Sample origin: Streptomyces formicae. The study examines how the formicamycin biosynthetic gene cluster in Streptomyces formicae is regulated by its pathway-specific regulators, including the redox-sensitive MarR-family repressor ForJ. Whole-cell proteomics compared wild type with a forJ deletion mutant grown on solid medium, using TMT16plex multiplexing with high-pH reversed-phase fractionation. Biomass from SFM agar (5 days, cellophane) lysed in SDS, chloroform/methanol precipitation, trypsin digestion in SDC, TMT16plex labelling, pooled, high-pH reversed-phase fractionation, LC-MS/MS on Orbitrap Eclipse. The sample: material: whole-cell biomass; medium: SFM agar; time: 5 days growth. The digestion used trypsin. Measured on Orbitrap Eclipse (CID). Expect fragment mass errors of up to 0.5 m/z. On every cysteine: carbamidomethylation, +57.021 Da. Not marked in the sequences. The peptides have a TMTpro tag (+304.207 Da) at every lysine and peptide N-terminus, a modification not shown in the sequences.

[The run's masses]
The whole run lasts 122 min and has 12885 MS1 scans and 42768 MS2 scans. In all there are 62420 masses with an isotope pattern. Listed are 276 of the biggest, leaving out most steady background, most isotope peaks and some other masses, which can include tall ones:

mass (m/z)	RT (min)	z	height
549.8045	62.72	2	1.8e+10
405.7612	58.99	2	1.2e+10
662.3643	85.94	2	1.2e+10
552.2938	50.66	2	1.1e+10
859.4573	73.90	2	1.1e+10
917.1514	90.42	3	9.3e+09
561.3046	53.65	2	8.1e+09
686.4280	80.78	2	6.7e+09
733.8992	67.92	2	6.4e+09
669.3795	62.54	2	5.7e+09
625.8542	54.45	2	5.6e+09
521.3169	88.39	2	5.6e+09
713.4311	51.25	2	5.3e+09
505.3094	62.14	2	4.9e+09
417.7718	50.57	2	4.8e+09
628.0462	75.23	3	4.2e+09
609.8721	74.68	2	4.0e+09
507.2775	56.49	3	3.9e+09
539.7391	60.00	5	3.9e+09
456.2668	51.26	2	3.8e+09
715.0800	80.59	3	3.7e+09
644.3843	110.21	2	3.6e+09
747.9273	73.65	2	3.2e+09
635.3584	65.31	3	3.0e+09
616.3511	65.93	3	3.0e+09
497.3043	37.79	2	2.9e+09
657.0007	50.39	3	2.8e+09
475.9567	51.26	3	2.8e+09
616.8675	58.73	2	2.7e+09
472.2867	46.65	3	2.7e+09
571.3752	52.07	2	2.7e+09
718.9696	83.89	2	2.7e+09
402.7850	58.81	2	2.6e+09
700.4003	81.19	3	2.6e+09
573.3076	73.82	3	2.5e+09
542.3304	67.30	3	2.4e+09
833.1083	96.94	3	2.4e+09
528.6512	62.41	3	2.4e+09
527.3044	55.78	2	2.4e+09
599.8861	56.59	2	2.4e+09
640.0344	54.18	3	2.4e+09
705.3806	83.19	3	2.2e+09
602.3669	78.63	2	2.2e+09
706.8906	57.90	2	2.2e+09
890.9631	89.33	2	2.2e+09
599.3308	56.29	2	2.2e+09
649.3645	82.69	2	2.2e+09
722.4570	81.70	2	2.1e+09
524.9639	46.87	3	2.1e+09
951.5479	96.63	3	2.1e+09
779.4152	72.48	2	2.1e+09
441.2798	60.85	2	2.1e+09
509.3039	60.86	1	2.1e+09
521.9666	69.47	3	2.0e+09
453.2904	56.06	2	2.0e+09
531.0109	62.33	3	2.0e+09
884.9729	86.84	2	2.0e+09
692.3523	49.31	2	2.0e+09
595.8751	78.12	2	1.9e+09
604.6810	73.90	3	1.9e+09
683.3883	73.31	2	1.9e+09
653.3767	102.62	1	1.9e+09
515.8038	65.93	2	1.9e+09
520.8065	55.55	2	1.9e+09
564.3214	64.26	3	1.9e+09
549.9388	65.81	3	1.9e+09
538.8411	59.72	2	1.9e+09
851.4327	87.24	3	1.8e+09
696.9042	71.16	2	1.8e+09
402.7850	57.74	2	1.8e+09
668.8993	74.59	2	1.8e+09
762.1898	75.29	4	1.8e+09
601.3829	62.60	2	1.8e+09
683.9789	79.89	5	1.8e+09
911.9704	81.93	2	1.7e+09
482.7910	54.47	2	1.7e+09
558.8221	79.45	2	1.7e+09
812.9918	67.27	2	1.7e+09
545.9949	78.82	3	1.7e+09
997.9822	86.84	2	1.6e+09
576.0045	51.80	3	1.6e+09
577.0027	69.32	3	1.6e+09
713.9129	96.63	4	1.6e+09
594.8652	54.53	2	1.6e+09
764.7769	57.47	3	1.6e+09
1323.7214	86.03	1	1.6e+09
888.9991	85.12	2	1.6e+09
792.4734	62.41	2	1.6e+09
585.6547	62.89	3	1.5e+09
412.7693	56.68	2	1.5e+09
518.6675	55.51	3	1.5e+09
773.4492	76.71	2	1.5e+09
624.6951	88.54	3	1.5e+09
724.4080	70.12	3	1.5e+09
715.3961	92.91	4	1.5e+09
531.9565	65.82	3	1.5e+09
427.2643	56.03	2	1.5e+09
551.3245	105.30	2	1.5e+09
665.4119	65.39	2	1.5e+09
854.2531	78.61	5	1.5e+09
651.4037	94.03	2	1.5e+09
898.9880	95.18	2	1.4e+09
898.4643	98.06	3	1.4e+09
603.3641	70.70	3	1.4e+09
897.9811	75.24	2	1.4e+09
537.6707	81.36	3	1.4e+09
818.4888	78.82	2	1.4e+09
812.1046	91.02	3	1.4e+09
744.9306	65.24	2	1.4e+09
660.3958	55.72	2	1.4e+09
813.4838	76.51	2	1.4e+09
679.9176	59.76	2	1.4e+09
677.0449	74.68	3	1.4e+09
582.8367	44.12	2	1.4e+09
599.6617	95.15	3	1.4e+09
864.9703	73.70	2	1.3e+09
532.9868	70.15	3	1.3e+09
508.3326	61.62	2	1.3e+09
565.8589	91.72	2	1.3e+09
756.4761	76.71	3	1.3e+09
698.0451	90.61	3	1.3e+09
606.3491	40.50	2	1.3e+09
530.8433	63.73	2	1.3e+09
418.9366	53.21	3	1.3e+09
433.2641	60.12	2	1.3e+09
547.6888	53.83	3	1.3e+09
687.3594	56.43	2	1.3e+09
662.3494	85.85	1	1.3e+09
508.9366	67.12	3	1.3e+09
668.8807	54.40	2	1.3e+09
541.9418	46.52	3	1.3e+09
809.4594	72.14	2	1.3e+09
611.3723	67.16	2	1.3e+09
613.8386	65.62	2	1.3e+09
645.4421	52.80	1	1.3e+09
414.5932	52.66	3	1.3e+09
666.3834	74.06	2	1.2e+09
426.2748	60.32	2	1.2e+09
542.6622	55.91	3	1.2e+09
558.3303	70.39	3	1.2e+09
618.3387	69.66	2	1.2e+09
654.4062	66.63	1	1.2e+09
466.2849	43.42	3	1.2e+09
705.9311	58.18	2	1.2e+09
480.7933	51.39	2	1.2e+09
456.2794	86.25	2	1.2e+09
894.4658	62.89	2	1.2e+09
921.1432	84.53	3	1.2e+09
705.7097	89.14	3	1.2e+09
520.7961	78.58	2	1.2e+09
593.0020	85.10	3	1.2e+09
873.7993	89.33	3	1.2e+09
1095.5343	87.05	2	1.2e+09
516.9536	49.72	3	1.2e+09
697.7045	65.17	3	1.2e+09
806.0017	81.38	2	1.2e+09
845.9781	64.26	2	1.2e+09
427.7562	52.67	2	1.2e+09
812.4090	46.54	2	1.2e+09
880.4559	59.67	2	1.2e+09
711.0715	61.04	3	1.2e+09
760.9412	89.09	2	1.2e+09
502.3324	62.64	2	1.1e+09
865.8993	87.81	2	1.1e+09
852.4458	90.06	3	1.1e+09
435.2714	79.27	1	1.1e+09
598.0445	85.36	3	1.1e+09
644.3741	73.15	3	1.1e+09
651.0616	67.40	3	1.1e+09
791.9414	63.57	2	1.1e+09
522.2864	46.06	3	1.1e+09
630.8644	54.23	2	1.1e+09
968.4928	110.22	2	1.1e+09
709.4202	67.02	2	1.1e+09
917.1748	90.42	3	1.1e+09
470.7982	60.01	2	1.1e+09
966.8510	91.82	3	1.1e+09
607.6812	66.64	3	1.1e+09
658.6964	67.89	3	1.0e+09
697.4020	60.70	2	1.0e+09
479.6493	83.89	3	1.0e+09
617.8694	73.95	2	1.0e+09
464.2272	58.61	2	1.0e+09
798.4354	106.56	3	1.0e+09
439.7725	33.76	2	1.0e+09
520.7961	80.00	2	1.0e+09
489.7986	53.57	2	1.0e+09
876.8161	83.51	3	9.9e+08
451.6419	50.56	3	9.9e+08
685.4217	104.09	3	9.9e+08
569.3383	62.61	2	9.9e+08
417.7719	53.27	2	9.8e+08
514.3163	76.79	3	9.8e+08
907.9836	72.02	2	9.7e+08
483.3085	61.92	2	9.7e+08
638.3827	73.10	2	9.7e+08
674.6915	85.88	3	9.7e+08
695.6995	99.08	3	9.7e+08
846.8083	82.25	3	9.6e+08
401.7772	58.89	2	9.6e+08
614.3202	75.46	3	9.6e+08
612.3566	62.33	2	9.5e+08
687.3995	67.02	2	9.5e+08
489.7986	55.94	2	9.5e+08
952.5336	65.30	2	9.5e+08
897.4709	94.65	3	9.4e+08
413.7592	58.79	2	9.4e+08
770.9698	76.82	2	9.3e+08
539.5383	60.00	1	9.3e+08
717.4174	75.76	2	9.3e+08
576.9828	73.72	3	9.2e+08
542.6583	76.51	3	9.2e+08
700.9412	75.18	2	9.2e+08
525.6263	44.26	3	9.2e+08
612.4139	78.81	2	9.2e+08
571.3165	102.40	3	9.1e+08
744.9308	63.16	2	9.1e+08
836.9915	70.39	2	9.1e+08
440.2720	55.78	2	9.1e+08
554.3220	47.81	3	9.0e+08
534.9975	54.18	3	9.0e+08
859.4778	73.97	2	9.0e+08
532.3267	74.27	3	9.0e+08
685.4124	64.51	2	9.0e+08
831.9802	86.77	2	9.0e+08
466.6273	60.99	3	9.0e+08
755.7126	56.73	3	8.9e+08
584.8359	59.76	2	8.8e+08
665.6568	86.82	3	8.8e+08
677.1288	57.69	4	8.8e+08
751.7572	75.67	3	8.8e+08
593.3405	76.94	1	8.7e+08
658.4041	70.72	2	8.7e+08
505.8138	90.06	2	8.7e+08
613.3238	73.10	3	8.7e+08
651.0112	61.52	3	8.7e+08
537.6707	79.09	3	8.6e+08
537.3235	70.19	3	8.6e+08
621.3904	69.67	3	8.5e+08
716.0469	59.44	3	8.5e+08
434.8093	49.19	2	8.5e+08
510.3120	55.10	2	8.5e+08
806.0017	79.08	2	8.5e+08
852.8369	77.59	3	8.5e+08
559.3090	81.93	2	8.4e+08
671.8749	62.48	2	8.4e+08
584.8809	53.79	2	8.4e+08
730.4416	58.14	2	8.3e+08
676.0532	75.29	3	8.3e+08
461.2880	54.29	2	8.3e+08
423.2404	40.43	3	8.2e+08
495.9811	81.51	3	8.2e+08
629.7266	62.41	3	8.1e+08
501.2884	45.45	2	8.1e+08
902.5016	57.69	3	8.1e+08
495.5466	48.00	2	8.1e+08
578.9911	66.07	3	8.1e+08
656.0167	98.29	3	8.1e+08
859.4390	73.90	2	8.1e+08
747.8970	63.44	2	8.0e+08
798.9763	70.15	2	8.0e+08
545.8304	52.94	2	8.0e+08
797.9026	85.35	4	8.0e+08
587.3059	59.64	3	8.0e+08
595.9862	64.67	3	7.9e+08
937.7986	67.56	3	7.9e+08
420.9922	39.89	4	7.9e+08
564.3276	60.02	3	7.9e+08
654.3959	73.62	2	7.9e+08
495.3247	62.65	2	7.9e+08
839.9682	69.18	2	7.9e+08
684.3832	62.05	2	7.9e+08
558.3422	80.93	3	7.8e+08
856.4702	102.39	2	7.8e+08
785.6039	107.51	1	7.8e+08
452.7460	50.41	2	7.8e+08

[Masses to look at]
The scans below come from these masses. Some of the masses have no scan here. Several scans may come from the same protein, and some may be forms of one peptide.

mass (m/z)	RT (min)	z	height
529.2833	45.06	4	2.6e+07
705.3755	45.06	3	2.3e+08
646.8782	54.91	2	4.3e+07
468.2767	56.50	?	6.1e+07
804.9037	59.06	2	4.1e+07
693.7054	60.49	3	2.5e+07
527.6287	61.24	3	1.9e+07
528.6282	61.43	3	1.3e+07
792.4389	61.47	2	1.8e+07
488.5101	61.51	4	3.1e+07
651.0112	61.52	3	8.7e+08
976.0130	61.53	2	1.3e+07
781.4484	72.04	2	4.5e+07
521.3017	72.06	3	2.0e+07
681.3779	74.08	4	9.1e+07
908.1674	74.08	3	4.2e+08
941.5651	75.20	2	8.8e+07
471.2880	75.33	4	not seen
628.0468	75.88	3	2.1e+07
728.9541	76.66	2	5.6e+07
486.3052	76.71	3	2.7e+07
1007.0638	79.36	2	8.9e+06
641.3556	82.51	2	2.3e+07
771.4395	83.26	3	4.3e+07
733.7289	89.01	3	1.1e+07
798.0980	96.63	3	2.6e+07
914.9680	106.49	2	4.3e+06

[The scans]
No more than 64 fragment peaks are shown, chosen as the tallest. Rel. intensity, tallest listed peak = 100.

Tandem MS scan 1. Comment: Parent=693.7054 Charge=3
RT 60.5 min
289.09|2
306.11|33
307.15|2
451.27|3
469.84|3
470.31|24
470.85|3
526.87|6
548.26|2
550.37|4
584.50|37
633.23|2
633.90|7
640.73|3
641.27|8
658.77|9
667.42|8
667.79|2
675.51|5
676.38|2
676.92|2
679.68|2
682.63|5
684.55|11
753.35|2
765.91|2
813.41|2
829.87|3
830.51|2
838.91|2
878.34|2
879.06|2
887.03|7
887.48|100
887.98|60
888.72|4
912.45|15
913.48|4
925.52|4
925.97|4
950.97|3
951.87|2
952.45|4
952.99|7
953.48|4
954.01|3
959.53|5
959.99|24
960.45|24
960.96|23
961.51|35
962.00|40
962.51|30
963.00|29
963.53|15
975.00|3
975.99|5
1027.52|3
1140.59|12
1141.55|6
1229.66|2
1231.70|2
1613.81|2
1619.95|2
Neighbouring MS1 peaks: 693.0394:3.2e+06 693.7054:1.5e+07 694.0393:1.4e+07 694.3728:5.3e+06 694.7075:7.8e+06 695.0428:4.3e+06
Ions assigned: 887.48 [b10^2], 584.50 [b5^2], 306.11 [y2], 470.31 [b3^2], 912.45 [y7], 1140.59 [y9], 684.55 [b7^2], 952.99 [b11^2], 633.90 [b6^2], 526.87 [b4^2], 1141.55 [y9 M+1], 675.51 [b7-H2O^2], 913.48 [y7 M+1], 1027.52 [y8], 289.09 [y2-NH3], 813.41 [y6], 765.91 [b8^2]
Best candidate: SKDLDVTYQDMR
Confidence in the match: near certain
Source protein: ESAT-6-like protein (KY5_4649, A0A291QDU2)

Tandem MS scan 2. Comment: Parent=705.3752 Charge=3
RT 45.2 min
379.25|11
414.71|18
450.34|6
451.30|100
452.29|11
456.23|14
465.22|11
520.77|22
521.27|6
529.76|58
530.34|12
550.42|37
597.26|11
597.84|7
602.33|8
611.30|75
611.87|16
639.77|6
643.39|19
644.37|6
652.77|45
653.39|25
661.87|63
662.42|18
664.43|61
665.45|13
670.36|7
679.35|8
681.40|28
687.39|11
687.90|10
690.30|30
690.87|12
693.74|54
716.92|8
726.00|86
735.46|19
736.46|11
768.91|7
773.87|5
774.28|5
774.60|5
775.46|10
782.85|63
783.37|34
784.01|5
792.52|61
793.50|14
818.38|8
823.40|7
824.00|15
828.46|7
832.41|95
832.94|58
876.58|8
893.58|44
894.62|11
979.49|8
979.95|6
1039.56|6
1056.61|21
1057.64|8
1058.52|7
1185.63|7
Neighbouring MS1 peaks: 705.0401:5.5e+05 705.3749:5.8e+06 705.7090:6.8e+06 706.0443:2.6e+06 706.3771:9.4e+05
Ions assigned: 451.30 [y1], 832.41 [b15^2], 726.00 [b13^2], 611.30 [b10^2], 661.87 [b11^2], 782.85 [b14^2], 664.43 [y3], 792.52 [y5], 529.76 [b9^2], 893.58 [y6], 550.42 [y2], 690.30 [b12^2], 681.40 [b12-H2O^2], 520.77 [b9-H2O^2], 1056.61 [y7], 735.46 [y4], 643.39 [b4], 414.71 [b7^2], 456.23 [b8-H2O^2], 793.50 [y5 M+1], 665.45 [y3 M+1], 894.62 [y6 M+1], 465.22 [b8^2], 452.29 [y1 M+1], 379.25 [b6^2], 775.46 [y5-NH3], 716.92 [b13-H2O^2], 679.35 [y10^2], 1057.64 [y7 M+1], 602.33 [b10-H2O^2], 876.58 [y6-NH3], 828.46 [b7], 1185.63 [y8], 670.36 [y10-H2O^2], 823.40 [b15-H2O^2], 1039.56 [y7-NH3], 644.37 [b4 M+1], 773.87 [b14-H2O^2]
Best candidate: GGSHGGATEYTGANVK
Confidence in the match: near certain
Source protein: ABC transport protein BldKB (KY5_5222c, A0A291QEL2)

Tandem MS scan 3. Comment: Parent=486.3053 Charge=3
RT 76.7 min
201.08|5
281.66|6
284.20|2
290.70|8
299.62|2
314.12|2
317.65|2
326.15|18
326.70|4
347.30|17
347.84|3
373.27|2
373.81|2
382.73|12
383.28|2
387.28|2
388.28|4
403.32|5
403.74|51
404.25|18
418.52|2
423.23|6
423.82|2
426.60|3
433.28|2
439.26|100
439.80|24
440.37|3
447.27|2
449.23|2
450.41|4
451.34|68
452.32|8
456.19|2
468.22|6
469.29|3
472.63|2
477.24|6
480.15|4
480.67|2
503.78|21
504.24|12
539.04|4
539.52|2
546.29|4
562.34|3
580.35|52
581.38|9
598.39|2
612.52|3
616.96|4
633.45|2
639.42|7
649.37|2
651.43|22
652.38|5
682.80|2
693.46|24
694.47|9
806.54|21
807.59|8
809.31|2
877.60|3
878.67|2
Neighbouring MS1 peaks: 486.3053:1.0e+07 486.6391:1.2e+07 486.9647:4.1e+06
Ions assigned: 439.26 [b5^2], 451.34 [y1], 580.35 [y2], 403.74 [b4^2], 693.46 [b3], 651.43 [y3], 503.78 [b6^2], 806.54 [b4], 326.15 [y3^2], 347.30 [b3^2], 382.73 [y4^2], 581.38 [y2 M+1], 694.47 [b3 M+1], 452.32 [y1 M+1], 290.70 [y2^2], 807.59 [b4 M+1], 652.38 [y3 M+1], 546.29 [b2], 562.34 [y2-H2O], 877.60 [b5], 878.67 [b5 M+1]
Best candidate: QLFLAEK
Confidence in the match: near certain
Source protein: Pyrrolo-quinoline quinone repeat domain-containing protein (KY5_3346c, A0A291QA89)

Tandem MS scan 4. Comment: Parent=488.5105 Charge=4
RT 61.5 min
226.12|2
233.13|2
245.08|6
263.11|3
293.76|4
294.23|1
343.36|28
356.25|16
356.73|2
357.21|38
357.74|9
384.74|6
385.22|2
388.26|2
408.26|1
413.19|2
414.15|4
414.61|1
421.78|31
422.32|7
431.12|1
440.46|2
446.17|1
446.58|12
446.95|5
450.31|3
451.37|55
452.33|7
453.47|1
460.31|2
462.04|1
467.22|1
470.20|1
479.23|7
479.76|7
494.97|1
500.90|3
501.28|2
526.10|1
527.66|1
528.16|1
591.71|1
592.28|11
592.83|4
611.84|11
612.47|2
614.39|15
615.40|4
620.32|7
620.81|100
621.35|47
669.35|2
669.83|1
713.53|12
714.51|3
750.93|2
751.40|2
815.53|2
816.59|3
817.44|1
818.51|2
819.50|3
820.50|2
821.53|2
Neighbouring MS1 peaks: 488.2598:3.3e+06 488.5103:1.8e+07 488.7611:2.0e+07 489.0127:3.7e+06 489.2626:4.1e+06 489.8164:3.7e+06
Ions assigned: 620.81 [b7^2], 451.37 [y1], 356.25 [y3^2], 614.39 [y2], 446.58 [b4^2], 592.28 [b6^2], 611.84 [b7-H2O^2], 452.33 [y1 M+1], 615.40 [y2 M+1], 750.93 [b9^2], 669.35 [b8^2]
Best candidate: WRDEYEGPYK
Confidence in the match: near certain
Source protein: ABC transport protein BldKB (KY5_5222c, A0A291QEL2)

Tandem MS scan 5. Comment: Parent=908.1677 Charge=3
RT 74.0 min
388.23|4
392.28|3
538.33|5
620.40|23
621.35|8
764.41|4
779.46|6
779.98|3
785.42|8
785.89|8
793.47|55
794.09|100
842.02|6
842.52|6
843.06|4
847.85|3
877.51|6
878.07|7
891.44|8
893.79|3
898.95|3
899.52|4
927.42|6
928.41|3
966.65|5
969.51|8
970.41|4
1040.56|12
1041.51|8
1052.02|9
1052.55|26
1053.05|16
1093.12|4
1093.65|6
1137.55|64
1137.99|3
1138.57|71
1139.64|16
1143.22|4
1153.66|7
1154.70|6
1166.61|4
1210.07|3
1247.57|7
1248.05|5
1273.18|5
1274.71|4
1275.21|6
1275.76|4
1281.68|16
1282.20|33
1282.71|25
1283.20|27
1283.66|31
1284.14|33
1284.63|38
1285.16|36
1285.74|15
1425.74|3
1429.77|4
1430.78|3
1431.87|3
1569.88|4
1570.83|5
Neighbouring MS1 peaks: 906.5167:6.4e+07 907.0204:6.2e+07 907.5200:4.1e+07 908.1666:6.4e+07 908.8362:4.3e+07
Ions assigned: 1137.55 [y11], 793.47 [b9^2], 1052.55 [y17^2], 620.40 [b3], 1040.56 [y10 or b7], 785.89 [y12^2], 969.51 [y9], 621.35 [b3 M+1], 1153.66 [b8], 927.42 [b6], 1154.70 [b8 M+1], 877.51 [b11^2], 538.33 [y4], 764.41 [b5], 970.41 [y9 M+1], 1274.71 [b19^2], 1093.12 [b16^2], 899.52 [a6], 1569.88 [y12], 928.41 [b6 M+1], 392.28 [b1]
Best candidate: SLDGSYLLKPAGSGTEVTYR
Confidence in the match: near certain
Source protein: Coenzyme Q-binding protein COQ10 START domain-containing protein (KY5_2114c, A0A291Q698)

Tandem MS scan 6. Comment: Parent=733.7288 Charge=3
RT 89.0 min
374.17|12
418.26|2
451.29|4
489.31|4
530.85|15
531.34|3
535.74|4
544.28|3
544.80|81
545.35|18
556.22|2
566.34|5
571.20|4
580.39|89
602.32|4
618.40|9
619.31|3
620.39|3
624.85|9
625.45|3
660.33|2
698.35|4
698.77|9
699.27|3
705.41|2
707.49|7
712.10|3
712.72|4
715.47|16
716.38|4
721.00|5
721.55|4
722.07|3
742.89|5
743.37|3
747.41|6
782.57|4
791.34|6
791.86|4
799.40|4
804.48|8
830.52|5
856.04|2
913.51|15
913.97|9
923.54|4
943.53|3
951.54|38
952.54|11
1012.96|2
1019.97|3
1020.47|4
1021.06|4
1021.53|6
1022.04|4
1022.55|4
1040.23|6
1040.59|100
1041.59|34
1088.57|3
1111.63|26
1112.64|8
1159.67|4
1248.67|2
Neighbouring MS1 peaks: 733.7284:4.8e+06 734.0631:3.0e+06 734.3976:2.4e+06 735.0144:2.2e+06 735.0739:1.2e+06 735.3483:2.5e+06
Ions assigned: 1040.59 [y10], 580.39 [b8^2], 544.80 [b7^2], 951.54 [b6], 1041.59 [y10 M+1], 1111.63 [y11], 715.47 [y7], 913.51 [b14^2], 374.17 [y4], 952.54 [b6 M+1], 618.40 [b3], 624.85 [y12^2], 698.77 [y13^2], 1112.64 [y11 M+1], 804.48 [b5], 747.41 [b4], 742.89 [b11^2], 830.52 [y8], 602.32 [y6], 1159.67 [b8], 923.54 [a6], 799.40 [b12^2], 716.38 [y7 M+1], 943.53 [y9], 619.31 [b3 M+1], 1088.57 [b7], 1248.67 [y12], 418.26 [b1]
Best candidate: LAEEGFHAPLDLIDGAAR
Confidence in the match: near certain
Source protein: L-fuco-beta-pyranose dehydrogenase (KY5_7377, A0A291QLS4)

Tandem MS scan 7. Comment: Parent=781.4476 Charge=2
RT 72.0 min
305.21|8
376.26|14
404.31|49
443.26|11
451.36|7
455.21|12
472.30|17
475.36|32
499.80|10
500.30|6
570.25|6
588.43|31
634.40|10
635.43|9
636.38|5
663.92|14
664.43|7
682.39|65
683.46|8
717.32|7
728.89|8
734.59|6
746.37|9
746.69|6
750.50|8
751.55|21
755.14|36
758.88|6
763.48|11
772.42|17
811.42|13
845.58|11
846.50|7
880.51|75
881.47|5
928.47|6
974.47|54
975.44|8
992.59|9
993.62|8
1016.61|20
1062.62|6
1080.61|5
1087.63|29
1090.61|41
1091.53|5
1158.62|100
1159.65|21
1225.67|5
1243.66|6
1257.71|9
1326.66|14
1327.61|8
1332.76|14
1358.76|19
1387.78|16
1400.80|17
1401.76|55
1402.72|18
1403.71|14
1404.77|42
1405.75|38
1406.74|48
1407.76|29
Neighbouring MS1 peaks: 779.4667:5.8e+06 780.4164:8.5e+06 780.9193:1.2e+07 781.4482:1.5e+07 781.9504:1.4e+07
Ions assigned: 1158.62 [y10], 880.51 [b5], 682.39 [y6], 974.47 [y8], 404.31 [b1], 1090.61 [b7], 475.36 [b2], 588.43 [b3], 1087.63 [y9], 751.55 [b4], 1159.65 [y10 M+1], 472.30 [y4], 772.42 [prec-H2O^2], 1387.78 [b10], 376.26 [a1], 811.42 [y7], 455.21 [y4-NH3], 975.44 [y8 M+1], 683.46 [y6 M+1], 664.43 [y6-H2O], 1062.62 [a7], 1091.53 [b7 M+1], 881.47 [b5 M+1]
Best candidate: VAIYEPIPAER
Confidence in the match: near certain
Source protein: ABC transport protein BldKB (KY5_5222c, A0A291QEL2)

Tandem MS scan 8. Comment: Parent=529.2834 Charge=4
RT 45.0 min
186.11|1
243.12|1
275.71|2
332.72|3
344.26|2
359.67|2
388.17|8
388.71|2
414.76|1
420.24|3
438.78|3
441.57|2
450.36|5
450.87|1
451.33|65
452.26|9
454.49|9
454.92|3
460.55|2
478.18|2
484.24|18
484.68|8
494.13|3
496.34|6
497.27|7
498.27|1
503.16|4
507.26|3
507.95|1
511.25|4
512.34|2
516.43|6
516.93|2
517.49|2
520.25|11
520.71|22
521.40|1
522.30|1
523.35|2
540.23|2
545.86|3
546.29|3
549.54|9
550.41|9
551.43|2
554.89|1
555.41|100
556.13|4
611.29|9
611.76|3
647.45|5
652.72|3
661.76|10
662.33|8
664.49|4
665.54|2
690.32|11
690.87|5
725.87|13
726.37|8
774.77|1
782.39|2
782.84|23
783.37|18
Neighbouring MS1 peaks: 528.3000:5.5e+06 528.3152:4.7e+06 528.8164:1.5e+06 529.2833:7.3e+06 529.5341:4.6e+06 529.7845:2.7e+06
Same neutral mass as scan 2, in a different charge state and at about the same time. Recurring here: scan 2's b10^2, b11^2, b12^2, b13^2, b14^2, y1, y2 and y3.
Ions assigned: 451.33 [y1], 782.84 [b14^2], 520.71 [b9-H2O^2], 725.87 [b13^2], 690.32 [b12^2], 661.76 [b11^2], 550.41 [y2], 452.26 [y1 M+1], 611.29 [b10^2], 647.45 [y3-NH3], 664.49 [y3], 332.72 [y3^2], 275.71 [y2^2], 665.54 [y3 M+1], 551.43 [y2 M+1]
Best candidate: GGSHGGATEYTGANVK
Confidence in the match: very likely
Source protein: ABC transport protein BldKB (KY5_5222c, A0A291QEL2)

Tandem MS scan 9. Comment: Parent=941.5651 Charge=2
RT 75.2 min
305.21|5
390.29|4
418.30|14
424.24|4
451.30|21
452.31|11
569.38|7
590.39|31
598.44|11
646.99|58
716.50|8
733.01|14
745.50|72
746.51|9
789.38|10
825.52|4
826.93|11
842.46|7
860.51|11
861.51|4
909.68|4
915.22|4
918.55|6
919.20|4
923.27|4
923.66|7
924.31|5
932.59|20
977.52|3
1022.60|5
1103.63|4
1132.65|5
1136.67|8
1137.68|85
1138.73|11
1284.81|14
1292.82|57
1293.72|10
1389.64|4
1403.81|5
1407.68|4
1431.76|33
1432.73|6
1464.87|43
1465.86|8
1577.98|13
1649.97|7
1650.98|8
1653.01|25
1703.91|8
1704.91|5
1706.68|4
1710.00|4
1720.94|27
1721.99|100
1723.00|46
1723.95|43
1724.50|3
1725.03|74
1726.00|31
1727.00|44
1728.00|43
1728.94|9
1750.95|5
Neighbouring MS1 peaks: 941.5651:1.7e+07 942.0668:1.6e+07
Ions assigned: 1137.68 [b5], 745.50 [y3], 646.99 [y5^2], 1292.82 [y5], 1464.87 [y7], 1431.76 [b7], 590.39 [b3], 451.30 [y1], 932.59 [prec-H2O^2], 733.01 [y7^2], 1284.81 [b6], 418.30 [b1], 598.44 [y2], 1138.73 [b5 M+1], 860.51 [y4], 1293.72 [y5 M+1], 746.51 [y3 M+1], 1465.86 [y7 M+1], 716.50 [b7^2], 569.38 [b5^2], 842.46 [y4-H2O], 1432.73 [b7 M+1], 1022.60 [b4], 1403.81 [a7], 390.29 [a1], 861.51 [y4 M+1]
Best candidate: IGDKDFFK
Confidence in the match: near certain
Source protein: Aminopeptidase N (KY5_5634, A0A291QGC1)

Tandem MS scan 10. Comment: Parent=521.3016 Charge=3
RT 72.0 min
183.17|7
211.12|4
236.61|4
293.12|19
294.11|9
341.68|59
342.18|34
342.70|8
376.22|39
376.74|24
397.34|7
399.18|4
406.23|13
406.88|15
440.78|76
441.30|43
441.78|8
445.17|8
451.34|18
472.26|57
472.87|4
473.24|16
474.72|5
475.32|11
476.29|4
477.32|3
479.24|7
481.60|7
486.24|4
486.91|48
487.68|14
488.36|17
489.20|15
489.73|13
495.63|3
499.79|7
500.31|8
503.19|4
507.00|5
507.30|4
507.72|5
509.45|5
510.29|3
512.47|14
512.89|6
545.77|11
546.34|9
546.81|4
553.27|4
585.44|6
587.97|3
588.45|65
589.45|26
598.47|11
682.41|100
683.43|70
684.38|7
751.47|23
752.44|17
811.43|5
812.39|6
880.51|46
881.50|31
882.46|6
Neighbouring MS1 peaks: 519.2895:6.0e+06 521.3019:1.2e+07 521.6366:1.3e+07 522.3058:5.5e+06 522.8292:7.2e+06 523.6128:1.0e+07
Same neutral mass as scan 7, at another charge and at about the same time. The peaks in common include that scan's b2, b3, b4, b5, y4, y6 and y7.
Ions assigned: 682.41 [y6], 440.78 [b5^2], 588.45 [b3], 341.68 [y6^2], 472.26 [y4], 880.51 [b5], 376.22 [a1], 881.50 [b5 M+1], 589.45 [b3 M+1], 751.47 [b4], 293.12 [y5^2], 489.73 [b6^2], 406.23 [y7^2], 545.77 [b7^2], 475.32 [b2], 811.43 [y7], 476.29 [b2 M+1], 236.61 [y4^2]
Best candidate: VAIYEPIPAER
Confidence in the match: near certain
Source protein: ABC transport protein BldKB (KY5_5222c, A0A291QEL2)

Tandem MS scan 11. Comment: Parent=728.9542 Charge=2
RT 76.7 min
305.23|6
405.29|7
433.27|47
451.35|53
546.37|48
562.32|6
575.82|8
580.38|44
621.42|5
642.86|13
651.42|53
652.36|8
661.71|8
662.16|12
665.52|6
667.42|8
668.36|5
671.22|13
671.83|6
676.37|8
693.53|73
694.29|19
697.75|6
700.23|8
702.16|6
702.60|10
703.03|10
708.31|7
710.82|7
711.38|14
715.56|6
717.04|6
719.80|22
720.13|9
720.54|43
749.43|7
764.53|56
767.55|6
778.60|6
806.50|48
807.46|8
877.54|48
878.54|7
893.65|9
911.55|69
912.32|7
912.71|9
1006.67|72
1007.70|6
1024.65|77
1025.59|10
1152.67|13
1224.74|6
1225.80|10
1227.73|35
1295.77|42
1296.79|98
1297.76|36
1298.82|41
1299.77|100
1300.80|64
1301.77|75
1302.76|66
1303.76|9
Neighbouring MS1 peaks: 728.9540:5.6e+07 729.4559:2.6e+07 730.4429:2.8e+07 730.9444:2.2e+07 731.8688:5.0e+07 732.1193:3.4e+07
Same neutral mass as scan 3, at another charge and at about the same time. The peaks in common include scan 3's b2, b3, b4, b5, y1, y2 and y3.
Ions assigned: 1024.65 [y6], 693.53 [b3], 1006.67 [b6], 911.55 [y5], 764.53 [y4], 451.35 [y1], 651.42 [y3], 806.50 [b4], 877.54 [b5], 546.37 [b2], 433.27 [b1], 580.38 [y2], 719.80 [prec-H2O^2], 1025.59 [y6 M+1], 893.65 [y5-H2O], 652.36 [y3 M+1], 676.37 [b3-NH3], 807.46 [b4 M+1], 405.29 [a1], 878.54 [b5 M+1], 562.32 [y2-H2O], 778.60 [a4], 665.52 [a3]
Best candidate: QLFLAEK
Confidence in the match: near certain
Source protein: Pyrrolo-quinoline quinone repeat domain-containing protein (KY5_3346c, A0A291QA89)

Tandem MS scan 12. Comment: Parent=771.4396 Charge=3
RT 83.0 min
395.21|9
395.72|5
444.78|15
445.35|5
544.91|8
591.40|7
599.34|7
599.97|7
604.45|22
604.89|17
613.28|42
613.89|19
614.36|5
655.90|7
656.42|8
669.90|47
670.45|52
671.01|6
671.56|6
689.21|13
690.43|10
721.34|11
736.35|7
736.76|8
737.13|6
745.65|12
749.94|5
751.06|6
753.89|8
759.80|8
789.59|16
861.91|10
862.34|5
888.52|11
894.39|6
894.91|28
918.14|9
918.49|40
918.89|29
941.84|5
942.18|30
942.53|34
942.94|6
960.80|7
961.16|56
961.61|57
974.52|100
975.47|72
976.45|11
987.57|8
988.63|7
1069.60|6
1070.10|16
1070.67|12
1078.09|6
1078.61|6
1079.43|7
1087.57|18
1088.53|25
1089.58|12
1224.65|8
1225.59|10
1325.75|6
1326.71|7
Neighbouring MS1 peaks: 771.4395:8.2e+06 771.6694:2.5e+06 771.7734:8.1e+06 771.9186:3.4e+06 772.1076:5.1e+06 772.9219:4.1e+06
Ions assigned: 974.52 [y9], 975.47 [y9 M+1], 961.16 [y18^2], 669.90 [b10^2], 613.28 [b9^2 or y11^2], 1088.53 [b8], 604.45 [b9-H2O^2 or y11-NH3^2], 1087.57 [y10], 789.59 [b5], 444.78 [b6^2], 1089.58 [b8 M+1], 1070.67 [b8-H2O], 888.52 [b6], 861.91 [y16^2], 1225.59 [b9], 395.21 [b5^2], 987.57 [b7], 753.89 [y14-NH3^2 or y14-H2O^2], 1224.65 [y11], 988.63 [b7 M+1], 591.40 [b3], 1325.75 [y12]
Best candidate: SAQVVVVTHLPQVAAFADR
Confidence in the match: near certain
Source protein: DNA repair protein RecN (KY5_1680c, A0A291Q588)

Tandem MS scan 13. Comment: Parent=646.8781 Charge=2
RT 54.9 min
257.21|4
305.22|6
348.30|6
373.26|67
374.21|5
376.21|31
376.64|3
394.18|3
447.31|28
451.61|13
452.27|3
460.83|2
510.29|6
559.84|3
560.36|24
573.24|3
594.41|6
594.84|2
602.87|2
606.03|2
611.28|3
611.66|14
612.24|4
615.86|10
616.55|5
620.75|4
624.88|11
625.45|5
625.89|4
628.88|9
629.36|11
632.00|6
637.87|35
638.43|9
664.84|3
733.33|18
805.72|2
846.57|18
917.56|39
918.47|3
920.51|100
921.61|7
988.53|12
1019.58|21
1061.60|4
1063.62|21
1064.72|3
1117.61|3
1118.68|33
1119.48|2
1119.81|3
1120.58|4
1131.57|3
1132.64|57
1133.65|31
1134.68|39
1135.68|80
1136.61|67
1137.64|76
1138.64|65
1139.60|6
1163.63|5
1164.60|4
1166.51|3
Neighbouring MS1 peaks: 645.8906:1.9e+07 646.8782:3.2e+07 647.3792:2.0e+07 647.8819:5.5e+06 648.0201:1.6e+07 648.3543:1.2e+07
Ions assigned: 920.51 [b7], 373.26 [y3], 917.56 [y9], 637.87 [prec-H2O^2], 1118.68 [b9], 376.21 [b1], 447.31 [b2], 560.36 [b3], 1019.58 [b8], 733.33 [y7], 846.57 [y8], 629.36 [b4-H2O or y6-NH3], 921.61 [b7 M+1], 348.30 [a1], 374.21 [y3 M+1], 257.21 [y2-NH3], 918.47 [y9 M+1], 1119.48 [b9 M+1]
Best candidate: AALSGTDVVR
Confidence in the match: near certain
Source protein: SnoaL-like domain-containing protein (KY5_8009, A0A291QNA7)

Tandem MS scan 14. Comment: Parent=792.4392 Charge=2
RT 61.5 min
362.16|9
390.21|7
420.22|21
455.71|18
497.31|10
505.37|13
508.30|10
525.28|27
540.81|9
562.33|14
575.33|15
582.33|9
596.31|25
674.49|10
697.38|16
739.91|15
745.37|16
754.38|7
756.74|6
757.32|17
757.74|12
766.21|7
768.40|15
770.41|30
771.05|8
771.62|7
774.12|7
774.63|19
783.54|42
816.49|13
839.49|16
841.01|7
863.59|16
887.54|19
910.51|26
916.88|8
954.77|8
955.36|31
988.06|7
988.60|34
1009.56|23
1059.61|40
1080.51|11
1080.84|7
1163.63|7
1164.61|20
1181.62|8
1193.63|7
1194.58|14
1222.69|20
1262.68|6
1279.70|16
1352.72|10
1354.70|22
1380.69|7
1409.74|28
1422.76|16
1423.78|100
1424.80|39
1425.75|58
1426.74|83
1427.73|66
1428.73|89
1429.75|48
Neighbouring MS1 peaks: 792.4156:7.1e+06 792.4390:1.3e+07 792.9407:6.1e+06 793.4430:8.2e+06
Ions assigned: 783.54 [prec-H2O^2], 1059.61 [y11], 988.60 [y10], 1409.74 [b12], 525.28 [b2], 910.51 [b7], 596.31 [b3], 1009.56 [b8], 1222.69 [y12], 887.54 [y9], 697.38 [b4], 745.37 [y7], 839.49 [b6], 768.40 [b5], 575.33 [y5], 816.49 [y8], 1080.51 [b9], 497.31 [a2], 674.49 [y6], 508.30 [b2-NH3], 362.16 [b1], 1181.62 [b10], 1163.63 [b10-H2O], 1262.68 [b11-H2O]
Best candidate: GYATAAAVATVER
Confidence in the match: near certain
Source protein: N-acetyltransferase domain-containing protein (KY5_4702c, A0A291QD53)

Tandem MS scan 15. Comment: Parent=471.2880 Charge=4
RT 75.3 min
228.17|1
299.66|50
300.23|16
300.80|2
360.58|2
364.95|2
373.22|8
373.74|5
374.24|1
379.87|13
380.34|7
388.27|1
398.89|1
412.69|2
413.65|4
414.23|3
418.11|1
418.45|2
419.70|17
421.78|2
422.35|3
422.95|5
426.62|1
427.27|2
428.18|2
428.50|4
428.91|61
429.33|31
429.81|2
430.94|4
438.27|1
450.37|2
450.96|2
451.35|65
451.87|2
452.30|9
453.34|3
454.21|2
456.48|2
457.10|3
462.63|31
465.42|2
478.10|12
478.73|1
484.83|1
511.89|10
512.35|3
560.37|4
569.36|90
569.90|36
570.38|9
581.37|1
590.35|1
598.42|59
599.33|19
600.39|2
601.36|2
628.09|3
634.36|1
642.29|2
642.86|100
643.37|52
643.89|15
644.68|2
The same neutral mass as scan 9, at another charge and at about the same time. Shared peaks include that scan's b1, b5^2, y1 and y2.
Ions assigned: 642.86 [b6^2], 569.36 [b5^2], 451.35 [y1], 598.42 [y2], 299.66 [y2^2], 599.33 [y2 M+1], 511.89 [b4^2], 430.94 [y4^2], 418.45 [b1]
Best candidate: IGDKDFFK
Confidence in the match: very likely
Source protein: Aminopeptidase N (KY5_5634, A0A291QGC1)

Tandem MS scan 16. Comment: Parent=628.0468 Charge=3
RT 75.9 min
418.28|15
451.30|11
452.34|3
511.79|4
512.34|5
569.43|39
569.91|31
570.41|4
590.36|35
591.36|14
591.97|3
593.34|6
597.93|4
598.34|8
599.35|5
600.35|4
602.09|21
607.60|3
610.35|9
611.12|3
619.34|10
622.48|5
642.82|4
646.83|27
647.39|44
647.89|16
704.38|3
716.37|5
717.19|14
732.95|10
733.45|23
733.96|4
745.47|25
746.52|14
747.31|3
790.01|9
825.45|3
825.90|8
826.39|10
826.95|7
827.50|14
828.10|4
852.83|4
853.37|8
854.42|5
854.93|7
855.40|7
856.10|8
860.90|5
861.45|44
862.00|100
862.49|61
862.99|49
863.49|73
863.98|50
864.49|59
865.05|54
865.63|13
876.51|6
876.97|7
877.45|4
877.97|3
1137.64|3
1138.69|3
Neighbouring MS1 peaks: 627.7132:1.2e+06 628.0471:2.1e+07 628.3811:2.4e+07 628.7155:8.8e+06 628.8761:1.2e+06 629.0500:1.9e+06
Same neutral mass as scan 9, at another charge. Recurring here: that scan's b5, b5^2, b7^2, y1, y2, y3, y5^2 and y7^2.
Ions assigned: 647.39 [y5^2], 569.43 [b5^2], 590.36 [b3], 745.47 [y3], 418.28 [b1], 746.52 [y3 M+1], 591.36 [b3 M+1], 451.30 [y1], 732.95 [y7^2], 598.34 [y2], 716.37 [b7^2], 511.79 [b4^2], 1137.64 [b5], 452.34 [y1 M+1], 704.38 [y6^2]
Best candidate: IGDKDFFK
Confidence in the match: very likely
Source protein: Aminopeptidase N (KY5_5634, A0A291QGC1)

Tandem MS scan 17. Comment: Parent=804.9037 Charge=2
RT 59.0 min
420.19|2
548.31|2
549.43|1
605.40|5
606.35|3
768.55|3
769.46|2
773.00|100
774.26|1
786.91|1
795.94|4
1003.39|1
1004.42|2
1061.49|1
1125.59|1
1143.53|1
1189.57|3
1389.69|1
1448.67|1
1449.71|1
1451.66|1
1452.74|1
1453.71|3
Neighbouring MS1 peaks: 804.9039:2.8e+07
Ions assigned: 795.94 [prec-H2O^2], 1189.57 [y10], 420.19 [b1], 1143.53 [b8]
Best candidate: DTM[+15.9949]FASAVYQR
Confidence in the match: toss-up
Source protein: Aminopeptidase N (KY5_5634, A0A291QGC1), if the peptide is right

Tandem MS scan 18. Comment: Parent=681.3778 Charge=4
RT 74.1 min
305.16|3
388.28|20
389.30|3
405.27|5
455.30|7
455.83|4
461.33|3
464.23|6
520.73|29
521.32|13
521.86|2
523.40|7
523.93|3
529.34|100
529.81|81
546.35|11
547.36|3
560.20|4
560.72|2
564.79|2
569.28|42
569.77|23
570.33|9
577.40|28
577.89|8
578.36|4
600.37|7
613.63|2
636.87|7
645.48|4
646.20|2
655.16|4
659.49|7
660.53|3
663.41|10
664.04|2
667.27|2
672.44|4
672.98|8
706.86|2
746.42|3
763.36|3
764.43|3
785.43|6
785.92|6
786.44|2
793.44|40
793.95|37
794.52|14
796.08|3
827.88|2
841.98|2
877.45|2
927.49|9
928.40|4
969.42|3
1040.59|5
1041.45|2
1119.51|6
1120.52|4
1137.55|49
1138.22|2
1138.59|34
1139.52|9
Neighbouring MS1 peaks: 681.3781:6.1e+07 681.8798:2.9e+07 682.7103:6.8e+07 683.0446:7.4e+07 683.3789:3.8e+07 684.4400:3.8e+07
The same neutral mass as scan 5, in a different charge state and at about the same time. Shared peaks include that scan's b5, b6, b9^2, y9, y11 and y12^2.
Ions assigned: 1137.55 [y11], 569.28 [y11^2], 793.44 [b9^2], 520.73 [y10^2], 577.40 [b8^2], 927.49 [b6], 785.43 [y12^2], 928.40 [b6 M+1], 764.43 [b5], 969.42 [y9], 746.42 [b5-H2O], 667.27 [y5]
Best candidate: SLDGSYLLKPAGSGTEVTYR
Confidence in the match: very likely
Source protein: Coenzyme Q-binding protein COQ10 START domain-containing protein (KY5_2114c, A0A291Q698)

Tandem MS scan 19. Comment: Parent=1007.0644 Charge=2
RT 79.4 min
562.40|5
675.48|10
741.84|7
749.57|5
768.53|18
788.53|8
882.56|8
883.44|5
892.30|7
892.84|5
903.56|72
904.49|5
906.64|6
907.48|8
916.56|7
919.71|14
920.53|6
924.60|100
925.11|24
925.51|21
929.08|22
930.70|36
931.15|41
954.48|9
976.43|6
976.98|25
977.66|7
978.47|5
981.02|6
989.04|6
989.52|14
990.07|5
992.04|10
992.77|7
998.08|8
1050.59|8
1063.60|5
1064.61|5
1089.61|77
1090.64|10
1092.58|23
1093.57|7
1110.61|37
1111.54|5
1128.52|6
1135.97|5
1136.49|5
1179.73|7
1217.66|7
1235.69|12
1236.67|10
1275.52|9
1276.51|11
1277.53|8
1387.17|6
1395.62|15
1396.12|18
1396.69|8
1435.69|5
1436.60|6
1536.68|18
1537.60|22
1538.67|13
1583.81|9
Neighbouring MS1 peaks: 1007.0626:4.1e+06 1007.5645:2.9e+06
Ions assigned: 924.60 [y9], 1089.61 [b7], 903.56 [b5], 1110.61 [y11], 1092.58 [y11-H2O], 675.48 [b3], 1090.64 [b7 M+1], 1583.81 [b12], 998.08 [prec-H2O^2], 907.48 [y9-NH3], 788.53 [b4], 1217.66 [b9], 906.64 [y9-H2O], 1111.54 [y11 M+1], 904.49 [b5 M+1], 562.40 [b2]
Best candidate: AWLLDADGAPLRPSAR
Confidence in the match: near certain
Source protein: Peroxynitrite isomerase (KY5_1368, A0A291Q4F7)

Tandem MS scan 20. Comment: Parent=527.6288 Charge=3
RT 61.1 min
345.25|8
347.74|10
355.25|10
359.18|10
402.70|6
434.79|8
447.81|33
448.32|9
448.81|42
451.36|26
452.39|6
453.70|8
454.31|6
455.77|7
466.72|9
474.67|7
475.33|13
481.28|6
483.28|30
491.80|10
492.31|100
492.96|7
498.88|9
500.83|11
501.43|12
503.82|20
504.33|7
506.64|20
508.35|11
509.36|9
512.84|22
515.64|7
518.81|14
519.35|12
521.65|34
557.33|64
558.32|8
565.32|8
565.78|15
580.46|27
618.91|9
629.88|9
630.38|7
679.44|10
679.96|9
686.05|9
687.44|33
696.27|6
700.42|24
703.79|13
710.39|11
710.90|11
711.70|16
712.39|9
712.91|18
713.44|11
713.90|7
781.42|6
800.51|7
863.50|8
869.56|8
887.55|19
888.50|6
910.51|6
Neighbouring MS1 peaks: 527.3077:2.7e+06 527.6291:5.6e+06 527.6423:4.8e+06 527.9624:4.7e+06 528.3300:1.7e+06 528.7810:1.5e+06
Ions assigned: 557.33 [y5], 521.65 [prec-H2O^3], 447.81 [y8^2], 687.44 [b4], 512.84 [b7^2], 887.55 [b6], 475.33 [b2], 347.74 [y6^2], 618.91 [b9^2], 558.32 [y5 M+1], 345.25 [y3], 800.51 [b5], 888.50 [b6 M+1], 781.42 [y7]
Best candidate: GLPDLSHPDAVR
Confidence in the match: near certain
Source protein: Signal transduction response regulator / Disease resistance domain-containing protein (KY5_3759, A0A291QBB7)

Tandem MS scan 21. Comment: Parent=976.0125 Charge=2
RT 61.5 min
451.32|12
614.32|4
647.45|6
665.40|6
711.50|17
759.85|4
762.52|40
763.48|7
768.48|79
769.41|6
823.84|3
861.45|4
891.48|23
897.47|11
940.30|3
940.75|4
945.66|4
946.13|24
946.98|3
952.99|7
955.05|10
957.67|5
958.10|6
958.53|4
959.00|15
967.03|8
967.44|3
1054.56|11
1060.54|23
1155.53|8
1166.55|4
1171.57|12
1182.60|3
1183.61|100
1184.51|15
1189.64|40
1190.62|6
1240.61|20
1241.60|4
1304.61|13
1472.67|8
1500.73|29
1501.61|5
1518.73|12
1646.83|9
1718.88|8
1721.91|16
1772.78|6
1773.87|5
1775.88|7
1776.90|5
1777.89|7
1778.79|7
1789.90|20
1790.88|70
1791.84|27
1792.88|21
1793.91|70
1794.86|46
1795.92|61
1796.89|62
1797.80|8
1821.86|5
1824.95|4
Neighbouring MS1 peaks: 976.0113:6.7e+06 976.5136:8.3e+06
Ions assigned: 1183.61 [b6], 768.48 [y4], 1189.64 [y7], 762.52 [b3], 1500.73 [b9], 1060.54 [y6], 891.48 [b4], 1240.61 [b7], 711.50 [y3], 1184.51 [b6 M+1], 1304.61 [y8], 1171.57 [y7-H2O], 451.32 [y1], 1054.56 [b5], 897.47 [y5], 1472.67 [a9], 967.03 [prec-H2O^2], 1155.53 [a6], 763.48 [b3 M+1], 769.41 [y4 M+1], 1190.62 [y7 M+1], 647.45 [b2], 1501.61 [b9 M+1], 1166.55 [b6-NH3], 1241.60 [b7 M+1], 614.32 [y2]
Best candidate: WRDEYEGPYK
Confidence in the match: near certain
Source protein: ABC transport protein BldKB (KY5_5222c, A0A291QEL2)

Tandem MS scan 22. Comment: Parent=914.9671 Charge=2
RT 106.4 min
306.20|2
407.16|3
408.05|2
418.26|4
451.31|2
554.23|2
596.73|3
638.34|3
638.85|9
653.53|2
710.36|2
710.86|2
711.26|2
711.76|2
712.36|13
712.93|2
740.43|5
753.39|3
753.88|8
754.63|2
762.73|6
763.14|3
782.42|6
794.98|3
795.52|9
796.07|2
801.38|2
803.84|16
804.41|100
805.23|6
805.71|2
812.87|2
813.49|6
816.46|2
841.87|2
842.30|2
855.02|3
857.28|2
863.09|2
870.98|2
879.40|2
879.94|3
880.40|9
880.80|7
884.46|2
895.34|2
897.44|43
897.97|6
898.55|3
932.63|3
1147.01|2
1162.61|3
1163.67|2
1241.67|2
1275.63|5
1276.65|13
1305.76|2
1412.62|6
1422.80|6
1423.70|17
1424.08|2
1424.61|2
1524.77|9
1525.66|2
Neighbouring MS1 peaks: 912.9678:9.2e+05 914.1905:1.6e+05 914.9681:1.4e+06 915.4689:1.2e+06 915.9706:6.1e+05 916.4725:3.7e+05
Ions assigned: 897.44 [y7], 782.42 [y6], 1422.80 [b10], 1275.63 [b9], 418.26 [b1], 1162.61 [b8], 407.16 [y3], 932.63 [b6], 554.23 [y4], 306.20 [y2], 801.38 [b5-H2O], 879.40 [y7-H2O], 1163.67 [b8 M+1]
Best candidate: ISGEQLDDLFTTW
Confidence in the match: near certain
Source protein: Aminopeptidase N (KY5_5634, A0A291QGC1)

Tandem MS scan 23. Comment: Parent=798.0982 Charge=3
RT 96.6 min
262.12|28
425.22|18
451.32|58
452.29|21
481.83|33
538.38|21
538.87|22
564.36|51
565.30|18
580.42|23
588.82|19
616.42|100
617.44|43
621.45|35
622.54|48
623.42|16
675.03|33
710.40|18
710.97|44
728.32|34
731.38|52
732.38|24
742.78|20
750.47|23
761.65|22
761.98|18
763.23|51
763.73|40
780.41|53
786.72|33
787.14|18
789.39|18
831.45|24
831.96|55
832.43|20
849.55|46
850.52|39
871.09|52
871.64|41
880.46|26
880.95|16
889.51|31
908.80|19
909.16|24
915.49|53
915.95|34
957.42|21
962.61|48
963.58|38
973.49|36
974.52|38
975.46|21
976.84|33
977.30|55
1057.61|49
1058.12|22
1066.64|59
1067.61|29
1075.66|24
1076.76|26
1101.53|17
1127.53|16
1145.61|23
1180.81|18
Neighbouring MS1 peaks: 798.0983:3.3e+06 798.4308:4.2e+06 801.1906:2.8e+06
Ions assigned: 616.42 [y6], 831.96 [b13^2], 731.38 [y7], 962.61 [b6], 849.55 [b5], 617.44 [y6 M+1], 973.49 [y9], 675.03 [b10^2], 262.12 [y2], 1075.66 [b7], 732.38 [y7 M+1], 750.47 [b4], 538.38 [a2], 710.40 [b11^2], 1101.53 [y11]
Best candidate: FNALVILTDGANQDPGSISR
Confidence in the match: near certain
Source protein: VWFA domain-containing protein (KY5_1103, A0A291Q310)

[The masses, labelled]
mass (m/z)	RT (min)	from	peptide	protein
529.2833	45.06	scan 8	GGSHGGATEYTGANVK	ABC transport protein BldKB (A0A291QEL2)
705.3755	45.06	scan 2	GGSHGGATEYTGANVK	ABC transport protein BldKB (A0A291QEL2)
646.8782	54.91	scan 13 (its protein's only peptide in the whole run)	AALSGTDVVR	SnoaL-like domain-containing protein (A0A291QNA7) (rests on one peptide)
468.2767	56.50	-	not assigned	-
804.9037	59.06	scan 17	DTM[+15.9949]FASAVYQR (uncertain)	Aminopeptidase N (A0A291QGC1), if the peptide is right
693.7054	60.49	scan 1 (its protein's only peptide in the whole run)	SKDLDVTYQDMR	ESAT-6-like protein (A0A291QDU2) (rests on one peptide)
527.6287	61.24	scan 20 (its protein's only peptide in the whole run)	GLPDLSHPDAVR	Signal transduction response regulator / Disease resistance domain-containing protein (A0A291QBB7) (rests on one peptide)
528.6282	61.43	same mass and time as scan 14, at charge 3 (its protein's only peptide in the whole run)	GYATAAAVATVER	N-acetyltransferase domain-containing protein (A0A291QD53) (rests on one peptide)
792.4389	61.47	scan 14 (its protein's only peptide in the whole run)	GYATAAAVATVER	N-acetyltransferase domain-containing protein (A0A291QD53) (rests on one peptide)
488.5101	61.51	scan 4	WRDEYEGPYK	ABC transport protein BldKB (A0A291QEL2)
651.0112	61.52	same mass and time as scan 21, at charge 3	WRDEYEGPYK	ABC transport protein BldKB (A0A291QEL2)
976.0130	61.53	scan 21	WRDEYEGPYK	ABC transport protein BldKB (A0A291QEL2)
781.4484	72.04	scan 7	VAIYEPIPAER	ABC transport protein BldKB (A0A291QEL2)
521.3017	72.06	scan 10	VAIYEPIPAER	ABC transport protein BldKB (A0A291QEL2)
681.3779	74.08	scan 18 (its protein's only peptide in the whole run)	SLDGSYLLKPAGSGTEVTYR	Coenzyme Q-binding protein COQ10 START domain-containing protein (A0A291Q698) (rests on one peptide)
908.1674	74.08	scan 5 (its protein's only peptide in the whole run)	SLDGSYLLKPAGSGTEVTYR	Coenzyme Q-binding protein COQ10 START domain-containing protein (A0A291Q698) (rests on one peptide)
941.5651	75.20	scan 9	IGDKDFFK	Aminopeptidase N (A0A291QGC1)
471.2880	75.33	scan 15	IGDKDFFK	Aminopeptidase N (A0A291QGC1)
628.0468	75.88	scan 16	IGDKDFFK	Aminopeptidase N (A0A291QGC1)
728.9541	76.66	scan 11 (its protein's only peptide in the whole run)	QLFLAEK	Pyrrolo-quinoline quinone repeat domain-containing protein (A0A291QA89) (rests on one peptide)
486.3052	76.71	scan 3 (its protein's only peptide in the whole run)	QLFLAEK	Pyrrolo-quinoline quinone repeat domain-containing protein (A0A291QA89) (rests on one peptide)
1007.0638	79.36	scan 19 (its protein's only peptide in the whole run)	AWLLDADGAPLRPSAR	Peroxynitrite isomerase (A0A291Q4F7) (rests on one peptide)
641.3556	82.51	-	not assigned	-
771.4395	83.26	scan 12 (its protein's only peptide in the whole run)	SAQVVVVTHLPQVAAFADR	DNA repair protein RecN (A0A291Q588) (rests on one peptide)
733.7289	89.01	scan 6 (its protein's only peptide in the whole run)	LAEEGFHAPLDLIDGAAR	L-fuco-beta-pyranose dehydrogenase (A0A291QLS4) (rests on one peptide)
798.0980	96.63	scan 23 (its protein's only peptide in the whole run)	FNALVILTDGANQDPGSISR	VWFA domain-containing protein (A0A291Q310) (rests on one peptide)
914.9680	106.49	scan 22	ISGEQLDDLFTTW	Aminopeptidase N (A0A291QGC1)

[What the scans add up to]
- Scans 2, 4, 7, 8, 10 and 21: 3 peptides of ABC transport protein BldKB (KY5_5222c, A0A291QEL2). These scans cover residues 35-50, 187-196 and 315-325 of its 594 residues.
- Scans 9, 15, 16 and 22: 2 peptides of Aminopeptidase N (KY5_5634, A0A291QGC1). These scans cover residues 409-416 and 442-454 of its 466 residues. Scan 17 may belong here too.